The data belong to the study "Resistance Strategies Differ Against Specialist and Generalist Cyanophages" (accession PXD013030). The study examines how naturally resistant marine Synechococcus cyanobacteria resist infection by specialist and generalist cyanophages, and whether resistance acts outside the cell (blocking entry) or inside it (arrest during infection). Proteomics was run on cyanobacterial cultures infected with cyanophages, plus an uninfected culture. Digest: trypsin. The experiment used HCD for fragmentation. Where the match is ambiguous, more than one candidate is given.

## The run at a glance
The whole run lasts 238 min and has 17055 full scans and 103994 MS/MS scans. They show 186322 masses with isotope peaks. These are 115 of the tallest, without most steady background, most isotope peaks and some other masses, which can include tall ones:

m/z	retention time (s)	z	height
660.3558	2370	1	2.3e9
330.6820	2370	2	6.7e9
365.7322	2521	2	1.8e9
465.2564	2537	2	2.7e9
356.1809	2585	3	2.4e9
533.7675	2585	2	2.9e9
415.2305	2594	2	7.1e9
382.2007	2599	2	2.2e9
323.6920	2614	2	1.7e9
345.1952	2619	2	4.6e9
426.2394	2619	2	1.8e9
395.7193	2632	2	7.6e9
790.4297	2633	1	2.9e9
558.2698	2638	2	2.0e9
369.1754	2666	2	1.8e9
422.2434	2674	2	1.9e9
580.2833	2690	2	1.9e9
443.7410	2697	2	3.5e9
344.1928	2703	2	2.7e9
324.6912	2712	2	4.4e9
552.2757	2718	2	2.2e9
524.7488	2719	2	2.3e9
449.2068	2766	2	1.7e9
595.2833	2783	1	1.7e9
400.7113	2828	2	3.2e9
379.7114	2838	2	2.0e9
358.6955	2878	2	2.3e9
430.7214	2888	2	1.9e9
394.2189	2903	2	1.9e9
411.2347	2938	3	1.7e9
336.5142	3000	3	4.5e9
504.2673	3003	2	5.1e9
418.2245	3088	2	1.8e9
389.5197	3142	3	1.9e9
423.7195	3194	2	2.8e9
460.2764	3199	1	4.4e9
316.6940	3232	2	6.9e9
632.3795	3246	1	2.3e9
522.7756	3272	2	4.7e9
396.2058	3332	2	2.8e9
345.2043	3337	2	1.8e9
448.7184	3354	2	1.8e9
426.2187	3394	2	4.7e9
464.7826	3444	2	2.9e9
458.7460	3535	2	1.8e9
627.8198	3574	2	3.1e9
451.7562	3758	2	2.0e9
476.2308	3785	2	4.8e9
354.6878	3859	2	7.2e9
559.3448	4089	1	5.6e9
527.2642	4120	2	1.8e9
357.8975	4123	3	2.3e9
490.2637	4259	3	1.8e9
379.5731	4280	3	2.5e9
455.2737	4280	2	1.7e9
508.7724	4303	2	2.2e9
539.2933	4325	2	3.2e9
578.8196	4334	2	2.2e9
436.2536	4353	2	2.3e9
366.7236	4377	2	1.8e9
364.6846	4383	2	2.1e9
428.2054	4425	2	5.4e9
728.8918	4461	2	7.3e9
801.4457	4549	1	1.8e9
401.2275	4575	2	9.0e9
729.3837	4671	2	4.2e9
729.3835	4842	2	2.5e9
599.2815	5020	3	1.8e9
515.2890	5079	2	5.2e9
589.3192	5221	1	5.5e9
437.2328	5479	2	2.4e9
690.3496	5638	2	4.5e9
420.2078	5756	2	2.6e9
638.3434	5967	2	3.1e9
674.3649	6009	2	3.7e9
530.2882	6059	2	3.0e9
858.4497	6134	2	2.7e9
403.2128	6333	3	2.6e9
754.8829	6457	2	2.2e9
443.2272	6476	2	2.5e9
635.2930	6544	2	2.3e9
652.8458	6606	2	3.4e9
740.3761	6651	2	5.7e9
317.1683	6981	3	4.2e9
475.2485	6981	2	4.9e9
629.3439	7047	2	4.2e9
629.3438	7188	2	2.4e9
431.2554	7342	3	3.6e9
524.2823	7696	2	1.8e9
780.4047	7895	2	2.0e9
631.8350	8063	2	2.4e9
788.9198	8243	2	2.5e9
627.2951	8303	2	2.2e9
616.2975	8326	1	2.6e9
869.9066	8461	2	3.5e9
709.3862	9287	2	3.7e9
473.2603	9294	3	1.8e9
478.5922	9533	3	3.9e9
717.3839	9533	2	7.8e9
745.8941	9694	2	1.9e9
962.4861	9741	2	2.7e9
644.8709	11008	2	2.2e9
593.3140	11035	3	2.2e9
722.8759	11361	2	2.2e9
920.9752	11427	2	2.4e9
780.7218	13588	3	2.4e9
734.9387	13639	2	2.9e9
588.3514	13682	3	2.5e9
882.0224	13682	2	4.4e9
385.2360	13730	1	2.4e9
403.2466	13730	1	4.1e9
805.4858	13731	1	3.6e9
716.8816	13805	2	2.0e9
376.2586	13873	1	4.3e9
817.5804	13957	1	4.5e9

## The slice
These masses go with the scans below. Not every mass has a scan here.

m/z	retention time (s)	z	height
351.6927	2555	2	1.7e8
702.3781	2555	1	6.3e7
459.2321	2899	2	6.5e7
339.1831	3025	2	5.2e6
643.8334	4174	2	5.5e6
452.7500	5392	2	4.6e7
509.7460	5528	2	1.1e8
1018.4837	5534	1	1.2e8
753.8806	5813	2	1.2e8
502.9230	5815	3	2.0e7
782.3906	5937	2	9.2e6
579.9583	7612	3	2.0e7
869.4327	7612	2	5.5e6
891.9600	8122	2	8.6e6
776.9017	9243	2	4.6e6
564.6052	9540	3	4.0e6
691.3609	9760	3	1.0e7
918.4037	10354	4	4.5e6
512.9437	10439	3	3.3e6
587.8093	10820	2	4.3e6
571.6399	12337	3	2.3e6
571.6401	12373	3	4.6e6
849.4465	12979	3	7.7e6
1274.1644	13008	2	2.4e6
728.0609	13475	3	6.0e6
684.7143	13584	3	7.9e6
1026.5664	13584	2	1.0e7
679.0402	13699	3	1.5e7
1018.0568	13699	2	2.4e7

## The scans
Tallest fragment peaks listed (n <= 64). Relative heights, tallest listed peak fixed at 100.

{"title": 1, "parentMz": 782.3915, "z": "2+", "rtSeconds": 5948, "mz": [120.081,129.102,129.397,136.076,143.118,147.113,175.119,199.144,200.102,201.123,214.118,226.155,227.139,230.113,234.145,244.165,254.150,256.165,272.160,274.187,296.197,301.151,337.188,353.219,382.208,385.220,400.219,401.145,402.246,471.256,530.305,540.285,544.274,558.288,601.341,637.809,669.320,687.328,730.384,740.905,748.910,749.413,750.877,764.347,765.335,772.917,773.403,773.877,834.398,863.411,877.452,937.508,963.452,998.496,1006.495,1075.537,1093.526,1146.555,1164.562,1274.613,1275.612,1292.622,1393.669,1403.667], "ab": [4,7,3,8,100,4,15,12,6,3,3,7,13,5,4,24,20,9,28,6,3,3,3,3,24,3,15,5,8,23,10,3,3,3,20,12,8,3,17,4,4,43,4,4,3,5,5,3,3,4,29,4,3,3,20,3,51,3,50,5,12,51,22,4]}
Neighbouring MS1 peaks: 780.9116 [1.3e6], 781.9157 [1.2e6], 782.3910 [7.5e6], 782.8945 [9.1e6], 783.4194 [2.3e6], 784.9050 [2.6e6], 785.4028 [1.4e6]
Peptide call: (cam)-ITQASEFEAQQVR (probable, 85%) / none of these (outside chance, 15%)
Peak labels: 120.08 imm F | 143.12 a1 | 175.12 y1 | 200.10 internal-QA | 230.11 internal-TQ | 244.17 a2 | 254.15 b2-H2O | 272.16 b2 | 274.19 y2 | 301.15 internal-TQA | 382.21 b3-H2O | 385.22 y3-NH3 | 400.22 b3 | 402.25 y3 | 471.26 b4 | 530.31 y4 | 558.29 b5 | 601.34 y5 | 637.81 y11-H2O++ | 669.32 b6-H2O | 687.33 b6 | 730.38 y6 | 773.88 precursor-NH3++ | 834.40 b7 | 877.45 y7 | 1006.50 y8 | 1093.53 y9 | 1146.56 y10-H2O | 1164.56 y10 | 1274.61 y11-H2O | 1292.62 y11 | 1393.67 y12

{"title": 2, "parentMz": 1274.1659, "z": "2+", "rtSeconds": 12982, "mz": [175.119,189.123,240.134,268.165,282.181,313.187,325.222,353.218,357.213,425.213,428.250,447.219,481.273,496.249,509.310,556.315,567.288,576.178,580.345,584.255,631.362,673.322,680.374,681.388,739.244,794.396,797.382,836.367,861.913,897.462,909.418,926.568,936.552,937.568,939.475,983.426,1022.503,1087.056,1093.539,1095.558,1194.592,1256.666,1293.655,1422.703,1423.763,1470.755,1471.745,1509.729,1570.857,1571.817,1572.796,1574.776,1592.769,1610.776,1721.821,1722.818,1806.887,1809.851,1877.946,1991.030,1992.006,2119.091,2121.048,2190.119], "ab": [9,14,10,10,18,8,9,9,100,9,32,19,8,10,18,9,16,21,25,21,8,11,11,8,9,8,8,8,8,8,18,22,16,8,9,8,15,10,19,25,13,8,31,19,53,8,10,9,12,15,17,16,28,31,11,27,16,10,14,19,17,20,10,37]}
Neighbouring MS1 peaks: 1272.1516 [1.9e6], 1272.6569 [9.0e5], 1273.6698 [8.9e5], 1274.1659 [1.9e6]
Peptide call: NAHNFPLDLATVESTPVALQAPAIG with an M+1 precursor (secure, 99%)
Peak labels: 189.12 y2 | 240.13 internal-APA | 268.17 internal-PVA | 282.18 internal-PAI | 313.19 internal-ALQ | 353.22 internal-APAI | 357.21 y4 | 428.25 y5 | 509.31 internal-PVALQ | 556.32 y6 | 580.35 internal-PVALQA | 584.26 b5 | 794.40 b7 | 797.38 b15-NH3++ | 909.42 b8 | 936.55 y10 | 939.48 b18++ | 1022.50 b9 | 1087.06 b21-NH3++ | 1093.54 b10 | 1095.56 b21++ | 1194.59 b11 | 1293.66 b12 | 1422.70 b13 | 1509.73 b14 | 1592.77 b15-H2O | 1610.78 b15 | 1806.89 b17 | 1877.95 b18 | 1991.03 b19 | 2119.09 b20 | 2190.12 b21

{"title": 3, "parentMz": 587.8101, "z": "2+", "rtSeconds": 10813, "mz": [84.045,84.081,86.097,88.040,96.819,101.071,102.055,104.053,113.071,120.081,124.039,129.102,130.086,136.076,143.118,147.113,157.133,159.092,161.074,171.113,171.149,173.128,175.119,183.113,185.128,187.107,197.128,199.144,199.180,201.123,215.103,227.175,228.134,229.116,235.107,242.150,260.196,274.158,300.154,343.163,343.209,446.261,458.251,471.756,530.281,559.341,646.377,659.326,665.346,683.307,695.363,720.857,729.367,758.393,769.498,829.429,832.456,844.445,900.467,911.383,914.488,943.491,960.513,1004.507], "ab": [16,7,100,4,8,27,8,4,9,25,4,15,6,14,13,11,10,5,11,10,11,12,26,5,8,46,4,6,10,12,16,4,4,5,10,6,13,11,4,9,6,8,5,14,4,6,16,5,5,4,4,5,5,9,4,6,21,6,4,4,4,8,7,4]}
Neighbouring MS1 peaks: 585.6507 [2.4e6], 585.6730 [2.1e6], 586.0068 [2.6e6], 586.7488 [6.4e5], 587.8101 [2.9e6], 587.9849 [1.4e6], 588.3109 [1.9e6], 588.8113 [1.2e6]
Peptide call: DVQWSLADLK (secure, 99%)
Peak labels: 84.05 imm Q-NH3 | 84.08 imm K-NH3 | 86.10 imm L/I | 88.04 a1 | 101.07 imm Q | 129.10 y1-H2O | 130.09 y1-NH3 | 147.11 y1 | 157.13 internal-LA-CO | 159.09 imm W | 173.13 internal-SL-CO | 183.11 internal-SL-H2O | 185.13 internal-LA | 187.11 a2 | 201.12 internal-SL | 215.10 b2 | 228.13 internal-VQ | 229.12 internal-DL | 260.20 y2 | 300.15 internal-LAD | 343.16 b3 | 446.26 y4 | 471.76 y8-H2O++ | 559.34 y5 | 646.38 y6 | 832.46 y7 | 943.49 y8-NH3 | 960.51 y8

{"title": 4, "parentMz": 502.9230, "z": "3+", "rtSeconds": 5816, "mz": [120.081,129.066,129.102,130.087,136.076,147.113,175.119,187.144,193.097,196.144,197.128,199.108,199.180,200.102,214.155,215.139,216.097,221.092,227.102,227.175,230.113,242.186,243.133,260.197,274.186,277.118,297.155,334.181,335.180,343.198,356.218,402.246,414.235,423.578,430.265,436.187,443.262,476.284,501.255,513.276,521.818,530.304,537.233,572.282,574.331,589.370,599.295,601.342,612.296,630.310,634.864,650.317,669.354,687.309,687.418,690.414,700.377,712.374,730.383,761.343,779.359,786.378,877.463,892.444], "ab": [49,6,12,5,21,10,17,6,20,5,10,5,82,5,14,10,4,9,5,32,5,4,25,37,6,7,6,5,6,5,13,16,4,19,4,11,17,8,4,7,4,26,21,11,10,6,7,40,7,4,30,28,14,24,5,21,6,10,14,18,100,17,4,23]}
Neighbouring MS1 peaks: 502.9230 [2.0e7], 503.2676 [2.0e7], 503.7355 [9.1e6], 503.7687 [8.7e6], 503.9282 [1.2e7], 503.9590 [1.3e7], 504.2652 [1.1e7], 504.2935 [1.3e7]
Relative to scan 1, this peptide measures about 57.02 Da lighter. Recurring here: that scan's y1, y2, y3, y4, y5 and y6. Moved by the same mass: that scan's b2 to 215.14, b3 to 343.20, b4 to 414.24, b6 to 630.31.
Peptide call: ITQASEFEAQQVR (secure, 99%)
Peak labels: 120.08 imm F | 175.12 y1 | 187.14 a2 | 197.13 b2-H2O | 215.14 b2 | 274.19 y2 | 343.20 b3 | 402.25 y3 | 414.24 b4 | 513.28 y4-NH3 | 530.30 y4 | 601.34 y5 | 612.30 b6-H2O | 630.31 b6 | 712.37 y6-H2O | 730.38 y6

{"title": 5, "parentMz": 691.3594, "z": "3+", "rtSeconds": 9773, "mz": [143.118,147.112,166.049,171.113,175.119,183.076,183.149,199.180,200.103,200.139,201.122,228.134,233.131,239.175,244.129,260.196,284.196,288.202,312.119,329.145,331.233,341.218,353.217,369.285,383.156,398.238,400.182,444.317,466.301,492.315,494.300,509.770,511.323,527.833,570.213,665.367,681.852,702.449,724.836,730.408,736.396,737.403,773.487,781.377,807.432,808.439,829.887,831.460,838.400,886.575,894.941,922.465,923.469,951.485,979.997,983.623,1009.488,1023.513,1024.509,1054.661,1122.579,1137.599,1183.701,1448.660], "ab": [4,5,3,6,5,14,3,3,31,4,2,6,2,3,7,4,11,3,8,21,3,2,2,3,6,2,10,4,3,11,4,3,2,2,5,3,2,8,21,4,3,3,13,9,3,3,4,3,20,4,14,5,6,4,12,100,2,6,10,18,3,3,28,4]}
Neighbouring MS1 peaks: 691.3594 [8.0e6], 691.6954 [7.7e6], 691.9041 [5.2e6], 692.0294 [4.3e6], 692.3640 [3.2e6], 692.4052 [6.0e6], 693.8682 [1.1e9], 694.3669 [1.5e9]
Peptide call: IGLLNIGEEDC(cam)KGNDLALK (secure, 99%)
Peak labels: 143.12 a2 | 147.11 y1 | 171.11 b2 | 260.20 y2 | 284.20 b3 | 331.23 y3 | 341.22 internal-LLN | 398.24 internal-GLLN | 444.32 y4 | 494.30 b5-NH3 | 509.77 y9++ | 511.32 b5 | 724.84 y13++ | 730.41 y7 | 781.38 y14++ | 829.89 y15-NH3++ | 838.40 y15++ | 894.94 y16++ | 951.49 y17++ | 980.00 y18++ | 1448.66 y13
Likely interfering peptide: AQEAPIASTLLLR [z=2] - 175.12 y1 | 200.10 b2 | 288.20 y2 | 329.15 b3 | 400.18 b4 | 702.45 y6 | 773.49 y7 | 886.58 y8 | 983.62 y9 | 1054.66 y10 | 1183.70 y11

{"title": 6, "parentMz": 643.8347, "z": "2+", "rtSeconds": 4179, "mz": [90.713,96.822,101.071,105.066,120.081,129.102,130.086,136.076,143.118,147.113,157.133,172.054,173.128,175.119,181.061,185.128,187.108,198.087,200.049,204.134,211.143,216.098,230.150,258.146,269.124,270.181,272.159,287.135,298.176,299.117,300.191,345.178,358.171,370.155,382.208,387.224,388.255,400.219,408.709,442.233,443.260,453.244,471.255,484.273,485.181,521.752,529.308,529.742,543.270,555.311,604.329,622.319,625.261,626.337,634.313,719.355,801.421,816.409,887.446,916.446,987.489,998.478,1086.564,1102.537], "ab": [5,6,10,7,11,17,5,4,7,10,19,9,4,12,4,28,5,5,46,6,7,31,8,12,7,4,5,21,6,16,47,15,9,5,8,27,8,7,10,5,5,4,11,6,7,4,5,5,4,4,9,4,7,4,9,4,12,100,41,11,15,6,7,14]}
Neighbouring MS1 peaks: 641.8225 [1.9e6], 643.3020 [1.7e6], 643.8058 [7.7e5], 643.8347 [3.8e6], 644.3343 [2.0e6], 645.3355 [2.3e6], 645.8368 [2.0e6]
Peptide call: LASQAPDTDGALK (secure, 99%)
Peak labels: 101.07 imm Q | 129.10 y1-H2O | 130.09 y1-NH3 | 147.11 y1 | 157.13 a2 | 185.13 b2 | 269.12 internal-ASQ-H2O | 272.16 b3 | 287.14 internal-ASQ | 358.17 internal-ASQA | 382.21 b4-H2O | 388.26 y4 | 400.22 b4 | 408.71 y8++ | 443.26 a5 | 453.24 b5-H2O | 471.26 b5 | 604.33 y6 | 719.36 y7 | 816.41 y8 | 887.45 y9 | 998.48 y10-NH3 | 1102.54 y11

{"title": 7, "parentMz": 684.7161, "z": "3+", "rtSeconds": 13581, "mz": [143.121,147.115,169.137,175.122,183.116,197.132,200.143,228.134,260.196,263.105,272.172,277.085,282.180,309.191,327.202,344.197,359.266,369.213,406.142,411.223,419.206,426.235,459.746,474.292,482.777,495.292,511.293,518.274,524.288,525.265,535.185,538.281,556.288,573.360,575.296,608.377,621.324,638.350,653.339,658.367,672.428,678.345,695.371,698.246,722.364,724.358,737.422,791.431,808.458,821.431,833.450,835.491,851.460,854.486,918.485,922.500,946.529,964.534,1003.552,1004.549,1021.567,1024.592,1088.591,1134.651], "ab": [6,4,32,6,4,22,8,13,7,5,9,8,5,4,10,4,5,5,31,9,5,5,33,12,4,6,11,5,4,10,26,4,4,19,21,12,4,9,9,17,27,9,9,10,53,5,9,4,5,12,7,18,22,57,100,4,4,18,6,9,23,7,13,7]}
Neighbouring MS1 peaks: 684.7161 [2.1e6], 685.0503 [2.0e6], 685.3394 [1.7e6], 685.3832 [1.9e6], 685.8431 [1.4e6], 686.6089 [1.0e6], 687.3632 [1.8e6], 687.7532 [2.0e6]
Peptide call: QVVPALENLGLPVFGVM(ox)PR (secure, 99%)
Peak labels: 228.13 b2 | 272.17 y2 | 282.18 internal-PAL | 309.19 b3-H2O | 327.20 b3 | 344.20 internal-PVF | 411.22 y7++ | 419.21 y3 | 459.75 y8++ | 495.29 b5 | 518.27 y4 | 525.27 internal-PALEN | 575.30 y5 | 608.38 b6 | 638.35 internal-PALENL | 658.37 y12++ | 722.36 y6 | 737.42 b7 | 821.43 y7 | 833.45 b8-H2O | 851.46 b8 | 854.49 y8-CH4SO | 918.49 y8 | 946.53 b9-H2O | 1003.55 b10-H2O | 1004.55 b10-NH3 | 1021.57 b10 | 1024.59 y10-CH4SO | 1088.59 y10 | 1134.65 b11

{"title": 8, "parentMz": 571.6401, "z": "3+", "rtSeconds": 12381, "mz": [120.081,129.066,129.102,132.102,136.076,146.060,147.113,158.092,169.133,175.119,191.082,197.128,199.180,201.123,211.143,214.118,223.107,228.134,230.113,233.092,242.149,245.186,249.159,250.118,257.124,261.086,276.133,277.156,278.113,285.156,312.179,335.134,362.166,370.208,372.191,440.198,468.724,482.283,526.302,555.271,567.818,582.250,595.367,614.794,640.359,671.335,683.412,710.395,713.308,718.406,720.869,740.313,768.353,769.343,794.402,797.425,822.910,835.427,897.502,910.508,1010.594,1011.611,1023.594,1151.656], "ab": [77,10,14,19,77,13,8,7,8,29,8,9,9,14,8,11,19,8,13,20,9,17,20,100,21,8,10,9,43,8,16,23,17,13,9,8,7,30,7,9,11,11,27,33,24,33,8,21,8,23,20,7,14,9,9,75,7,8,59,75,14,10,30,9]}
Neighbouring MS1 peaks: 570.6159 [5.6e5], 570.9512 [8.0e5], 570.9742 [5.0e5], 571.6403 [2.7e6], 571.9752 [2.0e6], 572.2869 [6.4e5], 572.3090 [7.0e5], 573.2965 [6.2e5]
Peptide call: NYGVGAQILSDLGIHR (secure, 99%)
Peak labels: 129.07 internal-GA | 136.08 imm Y | 158.09 y1-NH3 | 175.12 y1 | 201.12 internal-LS | 214.12 internal-GVG | 228.13 internal-VGA | 242.15 internal-QI | 250.12 a2 | 257.12 internal-GAQ | 261.09 b2-NH3 | 278.11 b2 | 285.16 internal-GVGA | 312.18 y2 | 335.13 b3 | 370.21 internal-GAQI | 482.28 y4 | 567.82 y10-NH3++ | 595.37 y5 | 640.36 y12++ | 710.40 y6 | 718.41 y14++ | 797.43 y7 | 910.51 y8 | 1023.59 y9 | 1151.66 y10

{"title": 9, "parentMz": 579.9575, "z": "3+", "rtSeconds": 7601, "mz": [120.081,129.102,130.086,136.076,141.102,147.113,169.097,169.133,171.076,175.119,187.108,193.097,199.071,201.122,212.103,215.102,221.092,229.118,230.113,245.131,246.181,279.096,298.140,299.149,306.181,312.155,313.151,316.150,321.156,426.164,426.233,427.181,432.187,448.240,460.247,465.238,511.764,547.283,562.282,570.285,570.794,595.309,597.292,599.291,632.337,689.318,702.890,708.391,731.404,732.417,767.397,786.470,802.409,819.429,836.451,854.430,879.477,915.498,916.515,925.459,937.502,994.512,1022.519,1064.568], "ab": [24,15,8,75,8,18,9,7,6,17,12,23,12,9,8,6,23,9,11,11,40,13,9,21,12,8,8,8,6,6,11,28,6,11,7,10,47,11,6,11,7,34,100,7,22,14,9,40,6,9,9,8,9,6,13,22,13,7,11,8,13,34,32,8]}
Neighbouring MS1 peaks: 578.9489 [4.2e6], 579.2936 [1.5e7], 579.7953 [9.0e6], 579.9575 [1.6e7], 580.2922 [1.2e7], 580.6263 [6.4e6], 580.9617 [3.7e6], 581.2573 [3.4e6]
Peptide call: ESIDVTAPASGIPMGHR (probable, 90%)
Peak labels: 175.12 y1 | 199.07 b2-H2O | 298.14 internal-SID-H2O | 299.15 y5++ | 312.16 b3-H2O | 313.15 internal-PASG | 316.15 internal-SID | 426.23 internal-PASGI | 427.18 b4-H2O | 511.76 y10++ | 547.28 y11++ | 597.29 y5 | 767.40 y7 | 854.43 y8 | 925.46 y9 | 1022.52 y10

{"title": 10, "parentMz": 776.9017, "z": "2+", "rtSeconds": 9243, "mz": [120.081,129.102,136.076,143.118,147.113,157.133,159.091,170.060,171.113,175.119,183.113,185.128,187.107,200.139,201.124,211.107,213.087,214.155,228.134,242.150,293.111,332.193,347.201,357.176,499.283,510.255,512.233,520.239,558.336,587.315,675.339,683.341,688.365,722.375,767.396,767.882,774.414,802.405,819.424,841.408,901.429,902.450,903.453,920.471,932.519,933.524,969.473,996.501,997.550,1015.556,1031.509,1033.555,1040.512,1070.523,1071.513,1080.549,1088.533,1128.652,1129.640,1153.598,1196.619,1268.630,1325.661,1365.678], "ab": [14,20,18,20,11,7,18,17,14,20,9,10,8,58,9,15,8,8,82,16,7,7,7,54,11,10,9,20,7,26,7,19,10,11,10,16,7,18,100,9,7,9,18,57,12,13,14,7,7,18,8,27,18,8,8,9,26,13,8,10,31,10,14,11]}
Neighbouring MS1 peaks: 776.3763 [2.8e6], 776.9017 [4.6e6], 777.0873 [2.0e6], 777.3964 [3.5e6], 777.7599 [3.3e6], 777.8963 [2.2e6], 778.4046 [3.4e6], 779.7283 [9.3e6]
Peptide call: NLEYITPPISDYK (secure, 99%)
Peak labels: 129.10 y1-H2O | 136.08 imm Y | 147.11 y1 | 183.11 internal-IS-H2O | 200.14 a2 | 201.12 internal-IS | 211.11 b2-NH3 | 228.13 b2 | 293.11 internal-EY | 357.18 b3 | 510.26 internal-PPISD | 512.23 y4 | 520.24 b4 | 722.38 y6 | 802.41 y7-NH3 | 819.42 y7 | 903.45 y8-NH3 | 920.47 y8 | 1033.56 y9 | 1196.62 y10 | 1325.66 y11
Likely interfering peptide: AVAIMKSAATALIGQTNTPASGGAK [z=3] - 171.11 b2 | 242.15 b3 | 332.19 y4 | 587.32 y7 | 688.37 y8 | 1015.56 b11 | 1031.51 y11 | 1088.53 y12

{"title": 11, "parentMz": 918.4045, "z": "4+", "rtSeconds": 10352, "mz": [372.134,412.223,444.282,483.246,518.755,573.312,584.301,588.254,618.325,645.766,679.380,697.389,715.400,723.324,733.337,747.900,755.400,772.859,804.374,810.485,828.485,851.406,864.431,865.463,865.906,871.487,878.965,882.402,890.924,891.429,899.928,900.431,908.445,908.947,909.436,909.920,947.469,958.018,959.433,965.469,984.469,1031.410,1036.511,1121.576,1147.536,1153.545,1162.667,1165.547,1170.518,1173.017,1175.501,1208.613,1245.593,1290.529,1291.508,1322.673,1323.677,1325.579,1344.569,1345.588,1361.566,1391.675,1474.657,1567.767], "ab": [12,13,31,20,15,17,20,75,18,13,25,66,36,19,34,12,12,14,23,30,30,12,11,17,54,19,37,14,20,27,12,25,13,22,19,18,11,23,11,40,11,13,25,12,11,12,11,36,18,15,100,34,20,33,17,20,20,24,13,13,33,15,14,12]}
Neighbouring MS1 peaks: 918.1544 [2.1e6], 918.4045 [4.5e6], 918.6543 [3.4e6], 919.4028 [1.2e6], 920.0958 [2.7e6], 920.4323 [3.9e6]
Peptide call: TPFGSFTQVAEC(cam)PNC(cam)GGTGQVIADPC(cam)NAC(cam)GGQGVR with an M+1 precursor (probable, 90%)
Peak labels: 372.13 internal-C(cam)PN | 573.31 y6 | 588.25 y11++ | 645.77 y12++ | 733.34 y7 | 804.37 y8 | 947.47 b9-H2O | 965.47 b9 | 1036.51 b10 | 1147.54 b11-H2O | 1165.55 b11 | 1173.02 y23++ | 1175.50 y11 | 1290.53 y12 | 1325.58 b12 | 1361.57 y13 | 1474.66 y14

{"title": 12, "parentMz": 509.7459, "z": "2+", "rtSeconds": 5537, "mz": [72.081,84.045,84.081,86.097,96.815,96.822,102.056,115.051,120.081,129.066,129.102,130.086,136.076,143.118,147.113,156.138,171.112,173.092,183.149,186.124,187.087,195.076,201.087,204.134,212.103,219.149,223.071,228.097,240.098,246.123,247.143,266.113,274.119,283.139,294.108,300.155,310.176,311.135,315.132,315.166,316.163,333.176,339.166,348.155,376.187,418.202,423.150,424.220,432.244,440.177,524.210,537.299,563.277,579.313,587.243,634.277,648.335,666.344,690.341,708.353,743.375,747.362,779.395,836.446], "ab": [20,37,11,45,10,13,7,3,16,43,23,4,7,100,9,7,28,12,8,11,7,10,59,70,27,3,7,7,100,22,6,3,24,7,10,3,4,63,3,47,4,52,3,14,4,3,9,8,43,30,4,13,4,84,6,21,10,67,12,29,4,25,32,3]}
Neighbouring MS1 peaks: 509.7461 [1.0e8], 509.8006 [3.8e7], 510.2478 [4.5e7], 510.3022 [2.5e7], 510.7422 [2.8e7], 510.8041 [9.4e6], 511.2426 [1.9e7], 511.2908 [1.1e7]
Peptide call: (pyro)-QQAEFVEGK (secure, 99%)
Peak labels: 72.08 imm V | 84.05 a1 | 84.08 imm K-NH3 | 102.06 imm E | 120.08 imm F | 129.10 y1-H2O | 130.09 y1-NH3 | 147.11 y1 | 173.09 internal-AE-CO | 186.12 y2-H2O | 201.09 internal-AE | 204.13 y2 | 212.10 a2 | 219.15 internal-FV-CO | 223.07 b2-NH3 | 240.10 b2 | 247.14 internal-FV | 283.14 a3 | 294.11 b3-NH3 | 311.14 b3 | 315.17 y3-H2O | 333.18 y3 | 348.16 internal-AEF | 376.19 internal-EFV | 423.15 b4-NH3 | 432.24 y4 | 440.18 b4 | 579.31 y5 | 587.24 b5 | 690.34 y6-H2O | 708.35 y6 | 779.40 y7

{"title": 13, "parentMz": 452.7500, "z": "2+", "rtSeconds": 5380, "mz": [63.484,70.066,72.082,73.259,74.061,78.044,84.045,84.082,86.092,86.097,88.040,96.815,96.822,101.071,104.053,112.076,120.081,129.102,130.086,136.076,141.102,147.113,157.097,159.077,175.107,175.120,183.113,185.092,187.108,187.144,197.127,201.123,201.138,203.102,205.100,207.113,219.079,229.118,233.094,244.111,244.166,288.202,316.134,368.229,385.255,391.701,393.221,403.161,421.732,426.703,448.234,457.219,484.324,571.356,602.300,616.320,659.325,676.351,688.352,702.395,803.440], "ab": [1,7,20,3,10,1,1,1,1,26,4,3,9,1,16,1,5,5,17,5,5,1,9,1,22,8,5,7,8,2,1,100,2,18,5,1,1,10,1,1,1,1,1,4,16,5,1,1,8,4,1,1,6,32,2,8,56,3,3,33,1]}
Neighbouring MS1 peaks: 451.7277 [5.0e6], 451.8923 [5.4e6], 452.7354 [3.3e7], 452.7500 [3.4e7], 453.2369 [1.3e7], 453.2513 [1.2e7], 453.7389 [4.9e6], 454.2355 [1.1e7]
Peptide call: TTMSVPLR (secure, 99%)
Peak labels: 70.07 imm P | 72.08 imm V | 74.06 a1 | 86.10 imm L/I | 104.05 imm M | 175.11 a2 | 175.12 y1 | 185.09 b2-H2O | 187.11 internal-SV | 197.13 internal-VP | 203.10 b2 | 205.10 internal-TM-CO | 219.08 internal-MS | 233.09 internal-TM | 288.20 y2 | 316.13 b3-H2O | 368.23 y3-NH3 | 385.26 y3 | 393.22 y7-H2O++ | 403.16 b4-H2O | 484.32 y4 | 571.36 y5 | 702.40 y6 | 803.44 y7

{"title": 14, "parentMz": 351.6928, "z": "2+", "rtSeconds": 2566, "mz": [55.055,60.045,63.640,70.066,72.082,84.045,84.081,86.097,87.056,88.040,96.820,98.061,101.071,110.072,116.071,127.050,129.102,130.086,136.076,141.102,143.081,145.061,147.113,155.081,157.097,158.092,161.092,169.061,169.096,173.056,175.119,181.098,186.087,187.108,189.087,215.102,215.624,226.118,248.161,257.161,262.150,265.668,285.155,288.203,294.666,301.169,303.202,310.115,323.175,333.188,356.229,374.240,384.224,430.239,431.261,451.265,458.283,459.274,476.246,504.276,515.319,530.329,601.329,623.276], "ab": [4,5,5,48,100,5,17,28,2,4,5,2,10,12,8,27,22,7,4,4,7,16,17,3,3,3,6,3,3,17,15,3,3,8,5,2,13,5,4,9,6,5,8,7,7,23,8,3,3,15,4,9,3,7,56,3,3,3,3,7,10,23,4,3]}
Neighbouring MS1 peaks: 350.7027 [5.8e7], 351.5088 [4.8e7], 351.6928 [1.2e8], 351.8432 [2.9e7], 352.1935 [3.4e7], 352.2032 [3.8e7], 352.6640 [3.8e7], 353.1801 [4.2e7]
Peptide call: GDVGAGVK (secure, 99%)
Peak labels: 72.08 imm V | 84.08 imm K-NH3 | 88.04 imm D | 129.10 y1-H2O | 130.09 y1-NH3 | 145.06 a2 | 147.11 y1 | 173.06 b2 | 186.09 internal-GAG | 265.67 y6++ | 285.16 internal-VGAG | 303.20 y3 | 356.23 y4-H2O | 374.24 y4 | 431.26 y5 | 530.33 y6

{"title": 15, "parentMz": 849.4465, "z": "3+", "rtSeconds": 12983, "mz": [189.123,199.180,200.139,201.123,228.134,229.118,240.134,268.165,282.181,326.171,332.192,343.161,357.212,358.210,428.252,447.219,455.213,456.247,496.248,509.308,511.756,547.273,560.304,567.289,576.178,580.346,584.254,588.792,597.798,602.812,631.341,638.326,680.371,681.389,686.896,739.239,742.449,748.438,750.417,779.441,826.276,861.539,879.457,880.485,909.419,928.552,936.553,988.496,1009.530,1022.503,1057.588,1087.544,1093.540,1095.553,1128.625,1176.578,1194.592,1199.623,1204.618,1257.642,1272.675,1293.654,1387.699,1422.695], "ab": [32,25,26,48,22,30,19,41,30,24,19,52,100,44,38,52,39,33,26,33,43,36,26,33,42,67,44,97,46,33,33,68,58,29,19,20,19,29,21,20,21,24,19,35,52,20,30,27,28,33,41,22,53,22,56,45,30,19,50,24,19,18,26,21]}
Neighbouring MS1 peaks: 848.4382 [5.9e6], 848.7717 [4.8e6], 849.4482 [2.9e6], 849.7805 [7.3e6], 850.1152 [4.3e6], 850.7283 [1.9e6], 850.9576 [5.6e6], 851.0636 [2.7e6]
Peptide call: NAHNFPLDLATVESTPVALQAPAIG (probable, 90%)
Peak labels: 189.12 y2 | 240.13 internal-APA | 268.17 internal-PVA | 282.18 internal-PAI | 326.17 internal-PLD | 357.21 y4 | 358.21 internal-FPL | 428.25 y5 | 455.21 b8++ | 509.31 internal-PVALQ | 511.76 b9++ | 547.27 b10++ | 580.35 internal-PVALQA | 584.25 b5 | 588.79 b11-H2O++ | 597.80 b11++ | 638.33 b12-H2O++ | 909.42 b8 | 936.55 y10 | 1022.50 b9 | 1093.54 b10 | 1095.55 b21++ | 1176.58 b11-H2O | 1194.59 b11 | 1293.65 b12 | 1422.70 b13

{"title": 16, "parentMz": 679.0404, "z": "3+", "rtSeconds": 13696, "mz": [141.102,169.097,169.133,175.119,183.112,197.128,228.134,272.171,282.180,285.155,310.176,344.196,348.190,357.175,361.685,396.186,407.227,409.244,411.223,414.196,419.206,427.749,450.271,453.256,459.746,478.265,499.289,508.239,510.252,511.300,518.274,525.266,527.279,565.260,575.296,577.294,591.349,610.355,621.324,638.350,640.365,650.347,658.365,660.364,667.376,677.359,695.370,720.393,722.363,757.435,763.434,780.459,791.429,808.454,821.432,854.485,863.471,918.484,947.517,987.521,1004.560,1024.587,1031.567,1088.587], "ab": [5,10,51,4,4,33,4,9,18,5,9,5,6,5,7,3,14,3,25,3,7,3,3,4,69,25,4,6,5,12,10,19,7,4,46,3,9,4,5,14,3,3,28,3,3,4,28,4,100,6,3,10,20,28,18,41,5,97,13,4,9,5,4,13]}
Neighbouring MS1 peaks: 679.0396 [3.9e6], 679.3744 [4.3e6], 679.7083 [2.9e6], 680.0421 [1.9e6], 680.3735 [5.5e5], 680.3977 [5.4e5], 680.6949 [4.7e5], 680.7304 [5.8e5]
Against scan 7, the neutral mass is about 17.03 Da lighter. Recurring here: scan 7's y5, y6, y7, y7++, y8, y8++, y10 and y12++. Shifted by that mass: scan 7's b3 to 310.18, b5 to 478.27, b6 to 591.35, b7 to 720.39.
Peptide call: (pyro)-QVVPALENLGLPVFGVM(ox)PR (secure, 99%)
Peak labels: 141.10 internal-PA-CO | 169.10 internal-PA | 169.13 internal-VP-CO | 175.12 y1 | 183.11 a2 | 197.13 internal-VP | 228.13 internal-NL | 272.17 y2 | 282.18 a3 | 285.16 internal-NLG | 310.18 b3 | 344.20 internal-PVF | 357.18 internal-LEN | 361.69 y6++ | 407.23 b4 | 411.22 y7++ | 414.20 internal-ENLG | 419.21 y3 | 427.75 y8-CH4SO++ | 450.27 a5 | 459.75 y8++ | 478.27 b5 | 511.30 y5-CH4SO | 518.27 y4 | 525.27 internal-PALEN | 575.30 y5 | 591.35 b6 | 638.35 internal-PALENL | 658.37 y12++ | 720.39 b7 | 722.36 y6 | 757.44 y7-CH4SO | 821.43 y7 | 854.49 y8-CH4SO | 863.47 y16++ | 918.48 y8 | 947.52 b9 | 987.52 b10-NH3 | 1024.59 y10-CH4SO | 1031.57 y9 | 1088.59 y10

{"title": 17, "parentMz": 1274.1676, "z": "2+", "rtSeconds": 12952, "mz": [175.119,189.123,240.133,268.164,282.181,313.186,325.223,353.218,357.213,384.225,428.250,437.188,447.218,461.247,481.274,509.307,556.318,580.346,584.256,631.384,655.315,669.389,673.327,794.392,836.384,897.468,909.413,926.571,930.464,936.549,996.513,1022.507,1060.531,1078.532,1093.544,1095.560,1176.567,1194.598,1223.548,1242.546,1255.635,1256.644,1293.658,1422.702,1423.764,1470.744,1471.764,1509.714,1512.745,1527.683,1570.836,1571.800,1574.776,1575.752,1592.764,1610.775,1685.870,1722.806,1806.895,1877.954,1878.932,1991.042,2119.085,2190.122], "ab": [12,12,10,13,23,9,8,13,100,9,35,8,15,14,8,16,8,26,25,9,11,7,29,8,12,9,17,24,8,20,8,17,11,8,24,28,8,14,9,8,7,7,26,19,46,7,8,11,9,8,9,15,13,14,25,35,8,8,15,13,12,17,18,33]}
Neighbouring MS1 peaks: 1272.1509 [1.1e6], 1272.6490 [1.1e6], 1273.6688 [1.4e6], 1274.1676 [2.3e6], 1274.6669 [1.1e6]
Peptide call: NAHNFPLDLATVESTPVALQAPAIG with an M+1 precursor (secure, 99%)
Peak labels: 189.12 y2 | 240.13 internal-APA | 268.16 internal-PVA | 282.18 internal-PAI | 313.19 internal-ALQ | 353.22 internal-APAI | 357.21 y4 | 384.23 internal-ALQA | 428.25 y5 | 437.19 b4 | 509.31 internal-PVALQ | 580.35 internal-PVALQA | 584.26 b5 | 669.39 y7 | 794.39 b7 | 909.41 b8 | 930.46 b18-H2O++ | 936.55 y10 | 1022.51 b9 | 1093.54 b10 | 1095.56 b21++ | 1176.57 b11-H2O | 1194.60 b11 | 1293.66 b12 | 1422.70 b13 | 1509.71 b14 | 1592.76 b15-H2O | 1610.78 b15 | 1806.90 b17 | 1877.95 b18 | 1991.04 b19 | 2119.09 b20 | 2190.12 b21

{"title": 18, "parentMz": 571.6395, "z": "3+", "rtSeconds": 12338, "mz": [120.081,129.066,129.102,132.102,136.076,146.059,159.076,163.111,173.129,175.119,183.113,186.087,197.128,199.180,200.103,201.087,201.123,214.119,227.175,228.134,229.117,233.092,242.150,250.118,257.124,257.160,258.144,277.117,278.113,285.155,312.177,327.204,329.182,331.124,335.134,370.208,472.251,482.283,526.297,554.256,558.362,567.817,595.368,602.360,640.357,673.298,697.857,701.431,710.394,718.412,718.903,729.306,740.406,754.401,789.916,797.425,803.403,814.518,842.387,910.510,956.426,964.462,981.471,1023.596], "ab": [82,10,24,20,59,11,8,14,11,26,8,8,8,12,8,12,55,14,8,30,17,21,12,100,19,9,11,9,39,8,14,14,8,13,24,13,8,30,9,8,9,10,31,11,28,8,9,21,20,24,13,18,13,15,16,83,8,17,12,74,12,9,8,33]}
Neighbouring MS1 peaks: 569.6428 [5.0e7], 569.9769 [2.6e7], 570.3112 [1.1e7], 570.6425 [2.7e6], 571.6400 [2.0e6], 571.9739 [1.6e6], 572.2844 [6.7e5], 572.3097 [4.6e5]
Same precursor as scan 8. Shared peaks include that scan's y2, y4, y5, y6, y7, y8, y9 and y12++.
Peptide call: NYGVGAQILSDLGIHR (secure, 99%)
Peak labels: 129.07 internal-GA | 136.08 imm Y | 173.13 internal-LS-CO | 175.12 y1 | 183.11 internal-LS-H2O | 199.18 internal-IL-CO | 200.10 internal-AQ | 201.12 internal-LS | 214.12 internal-GVG | 227.18 internal-IL | 228.13 internal-VGA | 229.12 internal-DL | 242.15 internal-QI | 250.12 a2 | 257.12 internal-GAQ | 278.11 b2 | 285.16 internal-GVGA | 312.18 y2 | 335.13 b3 | 370.21 internal-GAQI | 482.28 y4 | 567.82 y10-NH3++ | 595.37 y5 | 640.36 y12++ | 673.30 b7-NH3 | 710.39 y6 | 797.43 y7 | 803.40 b8 | 910.51 y8 | 1023.60 y9

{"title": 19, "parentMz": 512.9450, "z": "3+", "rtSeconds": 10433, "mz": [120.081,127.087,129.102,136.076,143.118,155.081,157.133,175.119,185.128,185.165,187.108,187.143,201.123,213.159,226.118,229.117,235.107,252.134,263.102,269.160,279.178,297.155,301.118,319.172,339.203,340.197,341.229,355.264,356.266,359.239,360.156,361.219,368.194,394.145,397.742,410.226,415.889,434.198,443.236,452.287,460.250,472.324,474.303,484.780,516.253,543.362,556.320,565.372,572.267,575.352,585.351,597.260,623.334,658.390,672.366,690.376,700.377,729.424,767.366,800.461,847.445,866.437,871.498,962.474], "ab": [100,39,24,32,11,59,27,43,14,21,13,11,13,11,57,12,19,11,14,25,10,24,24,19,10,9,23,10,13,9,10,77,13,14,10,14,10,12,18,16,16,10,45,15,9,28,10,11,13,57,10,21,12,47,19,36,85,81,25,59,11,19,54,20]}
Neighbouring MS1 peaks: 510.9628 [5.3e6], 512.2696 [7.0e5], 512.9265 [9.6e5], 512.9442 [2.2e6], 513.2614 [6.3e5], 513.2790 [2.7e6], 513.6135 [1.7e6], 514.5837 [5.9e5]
Peptide call: ALRPFDFDTLSVR (secure, 99%)
Peak labels: 120.08 imm F | 157.13 a2 | 175.12 y1 | 185.13 b2 | 341.23 b3 | 360.16 internal-PFD | 361.22 y3 | 474.30 y4 | 516.25 internal-RPFD | 575.35 y5 | 585.35 b5 | 672.37 y6-H2O | 690.38 y6 | 700.38 b6 | 847.45 b7 | 962.47 b8

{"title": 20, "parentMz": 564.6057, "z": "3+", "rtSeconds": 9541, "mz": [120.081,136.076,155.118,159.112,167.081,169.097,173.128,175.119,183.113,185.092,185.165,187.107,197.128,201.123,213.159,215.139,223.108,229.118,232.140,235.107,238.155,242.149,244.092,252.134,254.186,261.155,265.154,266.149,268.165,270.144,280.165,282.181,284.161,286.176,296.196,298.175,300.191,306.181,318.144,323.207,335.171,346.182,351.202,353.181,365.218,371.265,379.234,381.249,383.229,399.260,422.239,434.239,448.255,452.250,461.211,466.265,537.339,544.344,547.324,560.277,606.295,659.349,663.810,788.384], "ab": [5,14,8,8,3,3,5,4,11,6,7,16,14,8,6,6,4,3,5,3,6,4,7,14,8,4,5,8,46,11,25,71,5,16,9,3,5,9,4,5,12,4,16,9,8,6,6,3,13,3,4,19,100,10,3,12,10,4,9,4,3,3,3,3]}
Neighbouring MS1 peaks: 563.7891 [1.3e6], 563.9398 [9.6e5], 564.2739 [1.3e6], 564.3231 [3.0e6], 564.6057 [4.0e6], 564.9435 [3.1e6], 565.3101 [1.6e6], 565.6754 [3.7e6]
Peptide call: YSLDATLQHWQDGR with an M+2 precursor (outside chance, 30%) / none of these (favoured, 70%)
Peak labels: 136.08 imm Y | 175.12 y1 | 223.11 a2 | 232.14 y2 | 346.18 b3-H2O | 461.21 b4-H2O | 606.30 y10++ | 663.81 y11++

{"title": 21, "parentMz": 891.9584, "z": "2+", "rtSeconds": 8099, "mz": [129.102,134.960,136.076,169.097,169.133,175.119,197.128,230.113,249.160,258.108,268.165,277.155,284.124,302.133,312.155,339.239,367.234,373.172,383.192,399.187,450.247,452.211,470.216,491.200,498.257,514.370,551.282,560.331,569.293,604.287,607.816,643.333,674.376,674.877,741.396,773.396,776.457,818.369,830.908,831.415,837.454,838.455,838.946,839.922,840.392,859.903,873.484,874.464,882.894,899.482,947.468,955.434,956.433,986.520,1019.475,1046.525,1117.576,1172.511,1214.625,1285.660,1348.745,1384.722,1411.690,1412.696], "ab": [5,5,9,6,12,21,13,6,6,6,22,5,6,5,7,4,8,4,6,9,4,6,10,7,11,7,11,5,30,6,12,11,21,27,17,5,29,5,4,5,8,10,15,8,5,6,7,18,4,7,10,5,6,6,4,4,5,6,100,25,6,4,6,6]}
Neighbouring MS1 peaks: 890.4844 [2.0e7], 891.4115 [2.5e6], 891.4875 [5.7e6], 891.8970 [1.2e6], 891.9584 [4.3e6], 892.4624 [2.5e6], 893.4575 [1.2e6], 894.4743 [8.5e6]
Peptide call: VSDPVAPAVEEETGAAIK (probable, 90%)
Peak labels: 129.10 y1-H2O | 169.10 b2-H2O | 230.11 internal-TGA | 268.17 internal-PVA | 284.12 b3-H2O | 302.13 b3 | 312.16 internal-DPV | 383.19 internal-DPVA | 399.19 b4 | 498.26 b5 | 551.28 b6-H2O | 560.33 y6 | 569.29 b6 | 607.82 y12++ | 643.33 y13++ | 741.40 y15++ | 947.47 y9 | 1046.53 y10 | 1117.58 y11 | 1214.63 y12 | 1285.66 y13 | 1384.72 y14

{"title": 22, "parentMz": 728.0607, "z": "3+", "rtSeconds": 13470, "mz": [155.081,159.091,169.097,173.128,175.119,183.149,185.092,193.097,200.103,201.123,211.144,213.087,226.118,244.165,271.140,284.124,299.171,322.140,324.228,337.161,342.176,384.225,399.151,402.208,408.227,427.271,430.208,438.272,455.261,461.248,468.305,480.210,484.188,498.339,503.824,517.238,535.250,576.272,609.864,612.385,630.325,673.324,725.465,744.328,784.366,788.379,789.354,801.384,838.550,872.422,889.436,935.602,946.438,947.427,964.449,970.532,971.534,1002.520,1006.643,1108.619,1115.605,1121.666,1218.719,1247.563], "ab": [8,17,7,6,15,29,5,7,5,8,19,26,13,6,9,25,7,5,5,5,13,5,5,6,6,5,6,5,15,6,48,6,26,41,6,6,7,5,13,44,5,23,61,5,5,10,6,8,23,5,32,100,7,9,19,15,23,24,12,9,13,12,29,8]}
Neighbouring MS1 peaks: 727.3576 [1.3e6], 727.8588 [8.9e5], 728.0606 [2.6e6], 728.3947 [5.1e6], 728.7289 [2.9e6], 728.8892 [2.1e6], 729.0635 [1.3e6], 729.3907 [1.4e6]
Peptide call: ATAWSLGNYPDAPILNPLIR (secure, 99%)
Peak labels: 155.08 b2-H2O | 159.09 imm W | 169.10 internal-AP | 173.13 internal-SL-CO | 175.12 y1 | 183.15 internal-PI-CO | 185.09 internal-PD-CO | 201.12 internal-SL | 211.14 internal-PI | 213.09 internal-PD | 226.12 b3-H2O | 284.12 internal-PDA | 324.23 internal-PIL | 430.21 b4 | 438.27 internal-PILN | 468.31 y8++ | 498.34 y4 | 503.82 y9++ | 517.24 b5 | 609.86 y11++ | 612.39 y5 | 630.33 b6 | 725.47 y6 | 784.37 b8-NH3 | 801.38 b8 | 838.55 y7 | 935.60 y8 | 946.44 b9-H2O | 947.43 b9-NH3 | 964.45 b9 | 1006.64 y9 | 1121.67 y10 | 1218.72 y11 | 1247.56 b12
Likely interfering peptide: AAAGALITNTNSQPK [z=2] - 244.17 y2 | 271.14 b4 | 342.18 b5 | 455.26 b6 | 889.44 y8 | 1002.52 y9 | 1115.61 y10

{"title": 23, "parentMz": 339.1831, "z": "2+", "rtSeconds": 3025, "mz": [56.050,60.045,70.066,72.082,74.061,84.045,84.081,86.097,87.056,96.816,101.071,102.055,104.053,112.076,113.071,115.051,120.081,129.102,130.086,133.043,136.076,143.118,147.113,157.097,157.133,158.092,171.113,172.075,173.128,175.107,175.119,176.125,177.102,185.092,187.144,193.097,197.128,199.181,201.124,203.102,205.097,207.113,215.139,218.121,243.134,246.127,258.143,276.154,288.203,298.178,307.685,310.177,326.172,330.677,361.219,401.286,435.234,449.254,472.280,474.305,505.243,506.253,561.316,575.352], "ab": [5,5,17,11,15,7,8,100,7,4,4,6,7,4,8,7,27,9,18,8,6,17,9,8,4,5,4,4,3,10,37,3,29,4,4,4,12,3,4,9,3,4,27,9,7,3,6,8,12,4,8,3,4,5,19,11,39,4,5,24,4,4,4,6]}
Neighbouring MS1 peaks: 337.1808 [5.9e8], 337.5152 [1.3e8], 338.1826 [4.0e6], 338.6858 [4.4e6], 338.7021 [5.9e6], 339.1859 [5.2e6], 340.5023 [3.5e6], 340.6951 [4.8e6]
Peptide call: no confident match

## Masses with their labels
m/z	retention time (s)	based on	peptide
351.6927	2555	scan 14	GDVGAGVK
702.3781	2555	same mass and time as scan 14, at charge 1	GDVGAGVK
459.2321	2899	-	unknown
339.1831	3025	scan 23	unknown
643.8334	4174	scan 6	LASQAPDTDGALK
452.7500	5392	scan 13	TTMSVPLR
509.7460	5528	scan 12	(pyro)-QQAEFVEGK
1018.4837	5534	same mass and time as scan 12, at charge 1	(pyro)-QQAEFVEGK
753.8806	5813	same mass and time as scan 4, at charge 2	ITQASEFEAQQVR
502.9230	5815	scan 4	ITQASEFEAQQVR
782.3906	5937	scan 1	(cam)-ITQASEFEAQQVR
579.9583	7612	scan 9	ESIDVTAPASGIPMGHR
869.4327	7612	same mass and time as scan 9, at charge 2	ESIDVTAPASGIPMGHR
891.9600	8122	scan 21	VSDPVAPAVEEETGAAIK
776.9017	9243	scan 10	NLEYITPPISDYK
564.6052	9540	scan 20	YSLDATLQHWQDGR with an M+2 precursor (only a guess)
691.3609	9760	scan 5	IGLLNIGEEDC(cam)KGNDLALK
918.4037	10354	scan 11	TPFGSFTQVAEC(cam)PNC(cam)GGTGQVIADPC(cam)NAC(cam)GGQGVR with an M+1 precursor
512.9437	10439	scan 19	ALRPFDFDTLSVR
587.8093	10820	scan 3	DVQWSLADLK
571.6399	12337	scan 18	NYGVGAQILSDLGIHR
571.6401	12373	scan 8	NYGVGAQILSDLGIHR
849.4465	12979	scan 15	NAHNFPLDLATVESTPVALQAPAIG
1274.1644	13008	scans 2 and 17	NAHNFPLDLATVESTPVALQAPAIG with an M+1 precursor
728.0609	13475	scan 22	ATAWSLGNYPDAPILNPLIR
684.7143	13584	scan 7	QVVPALENLGLPVFGVM(ox)PR
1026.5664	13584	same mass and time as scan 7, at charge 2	QVVPALENLGLPVFGVM(ox)PR
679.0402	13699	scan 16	(pyro)-QVVPALENLGLPVFGVM(ox)PR
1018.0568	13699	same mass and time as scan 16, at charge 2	(pyro)-QVVPALENLGLPVFGVM(ox)PR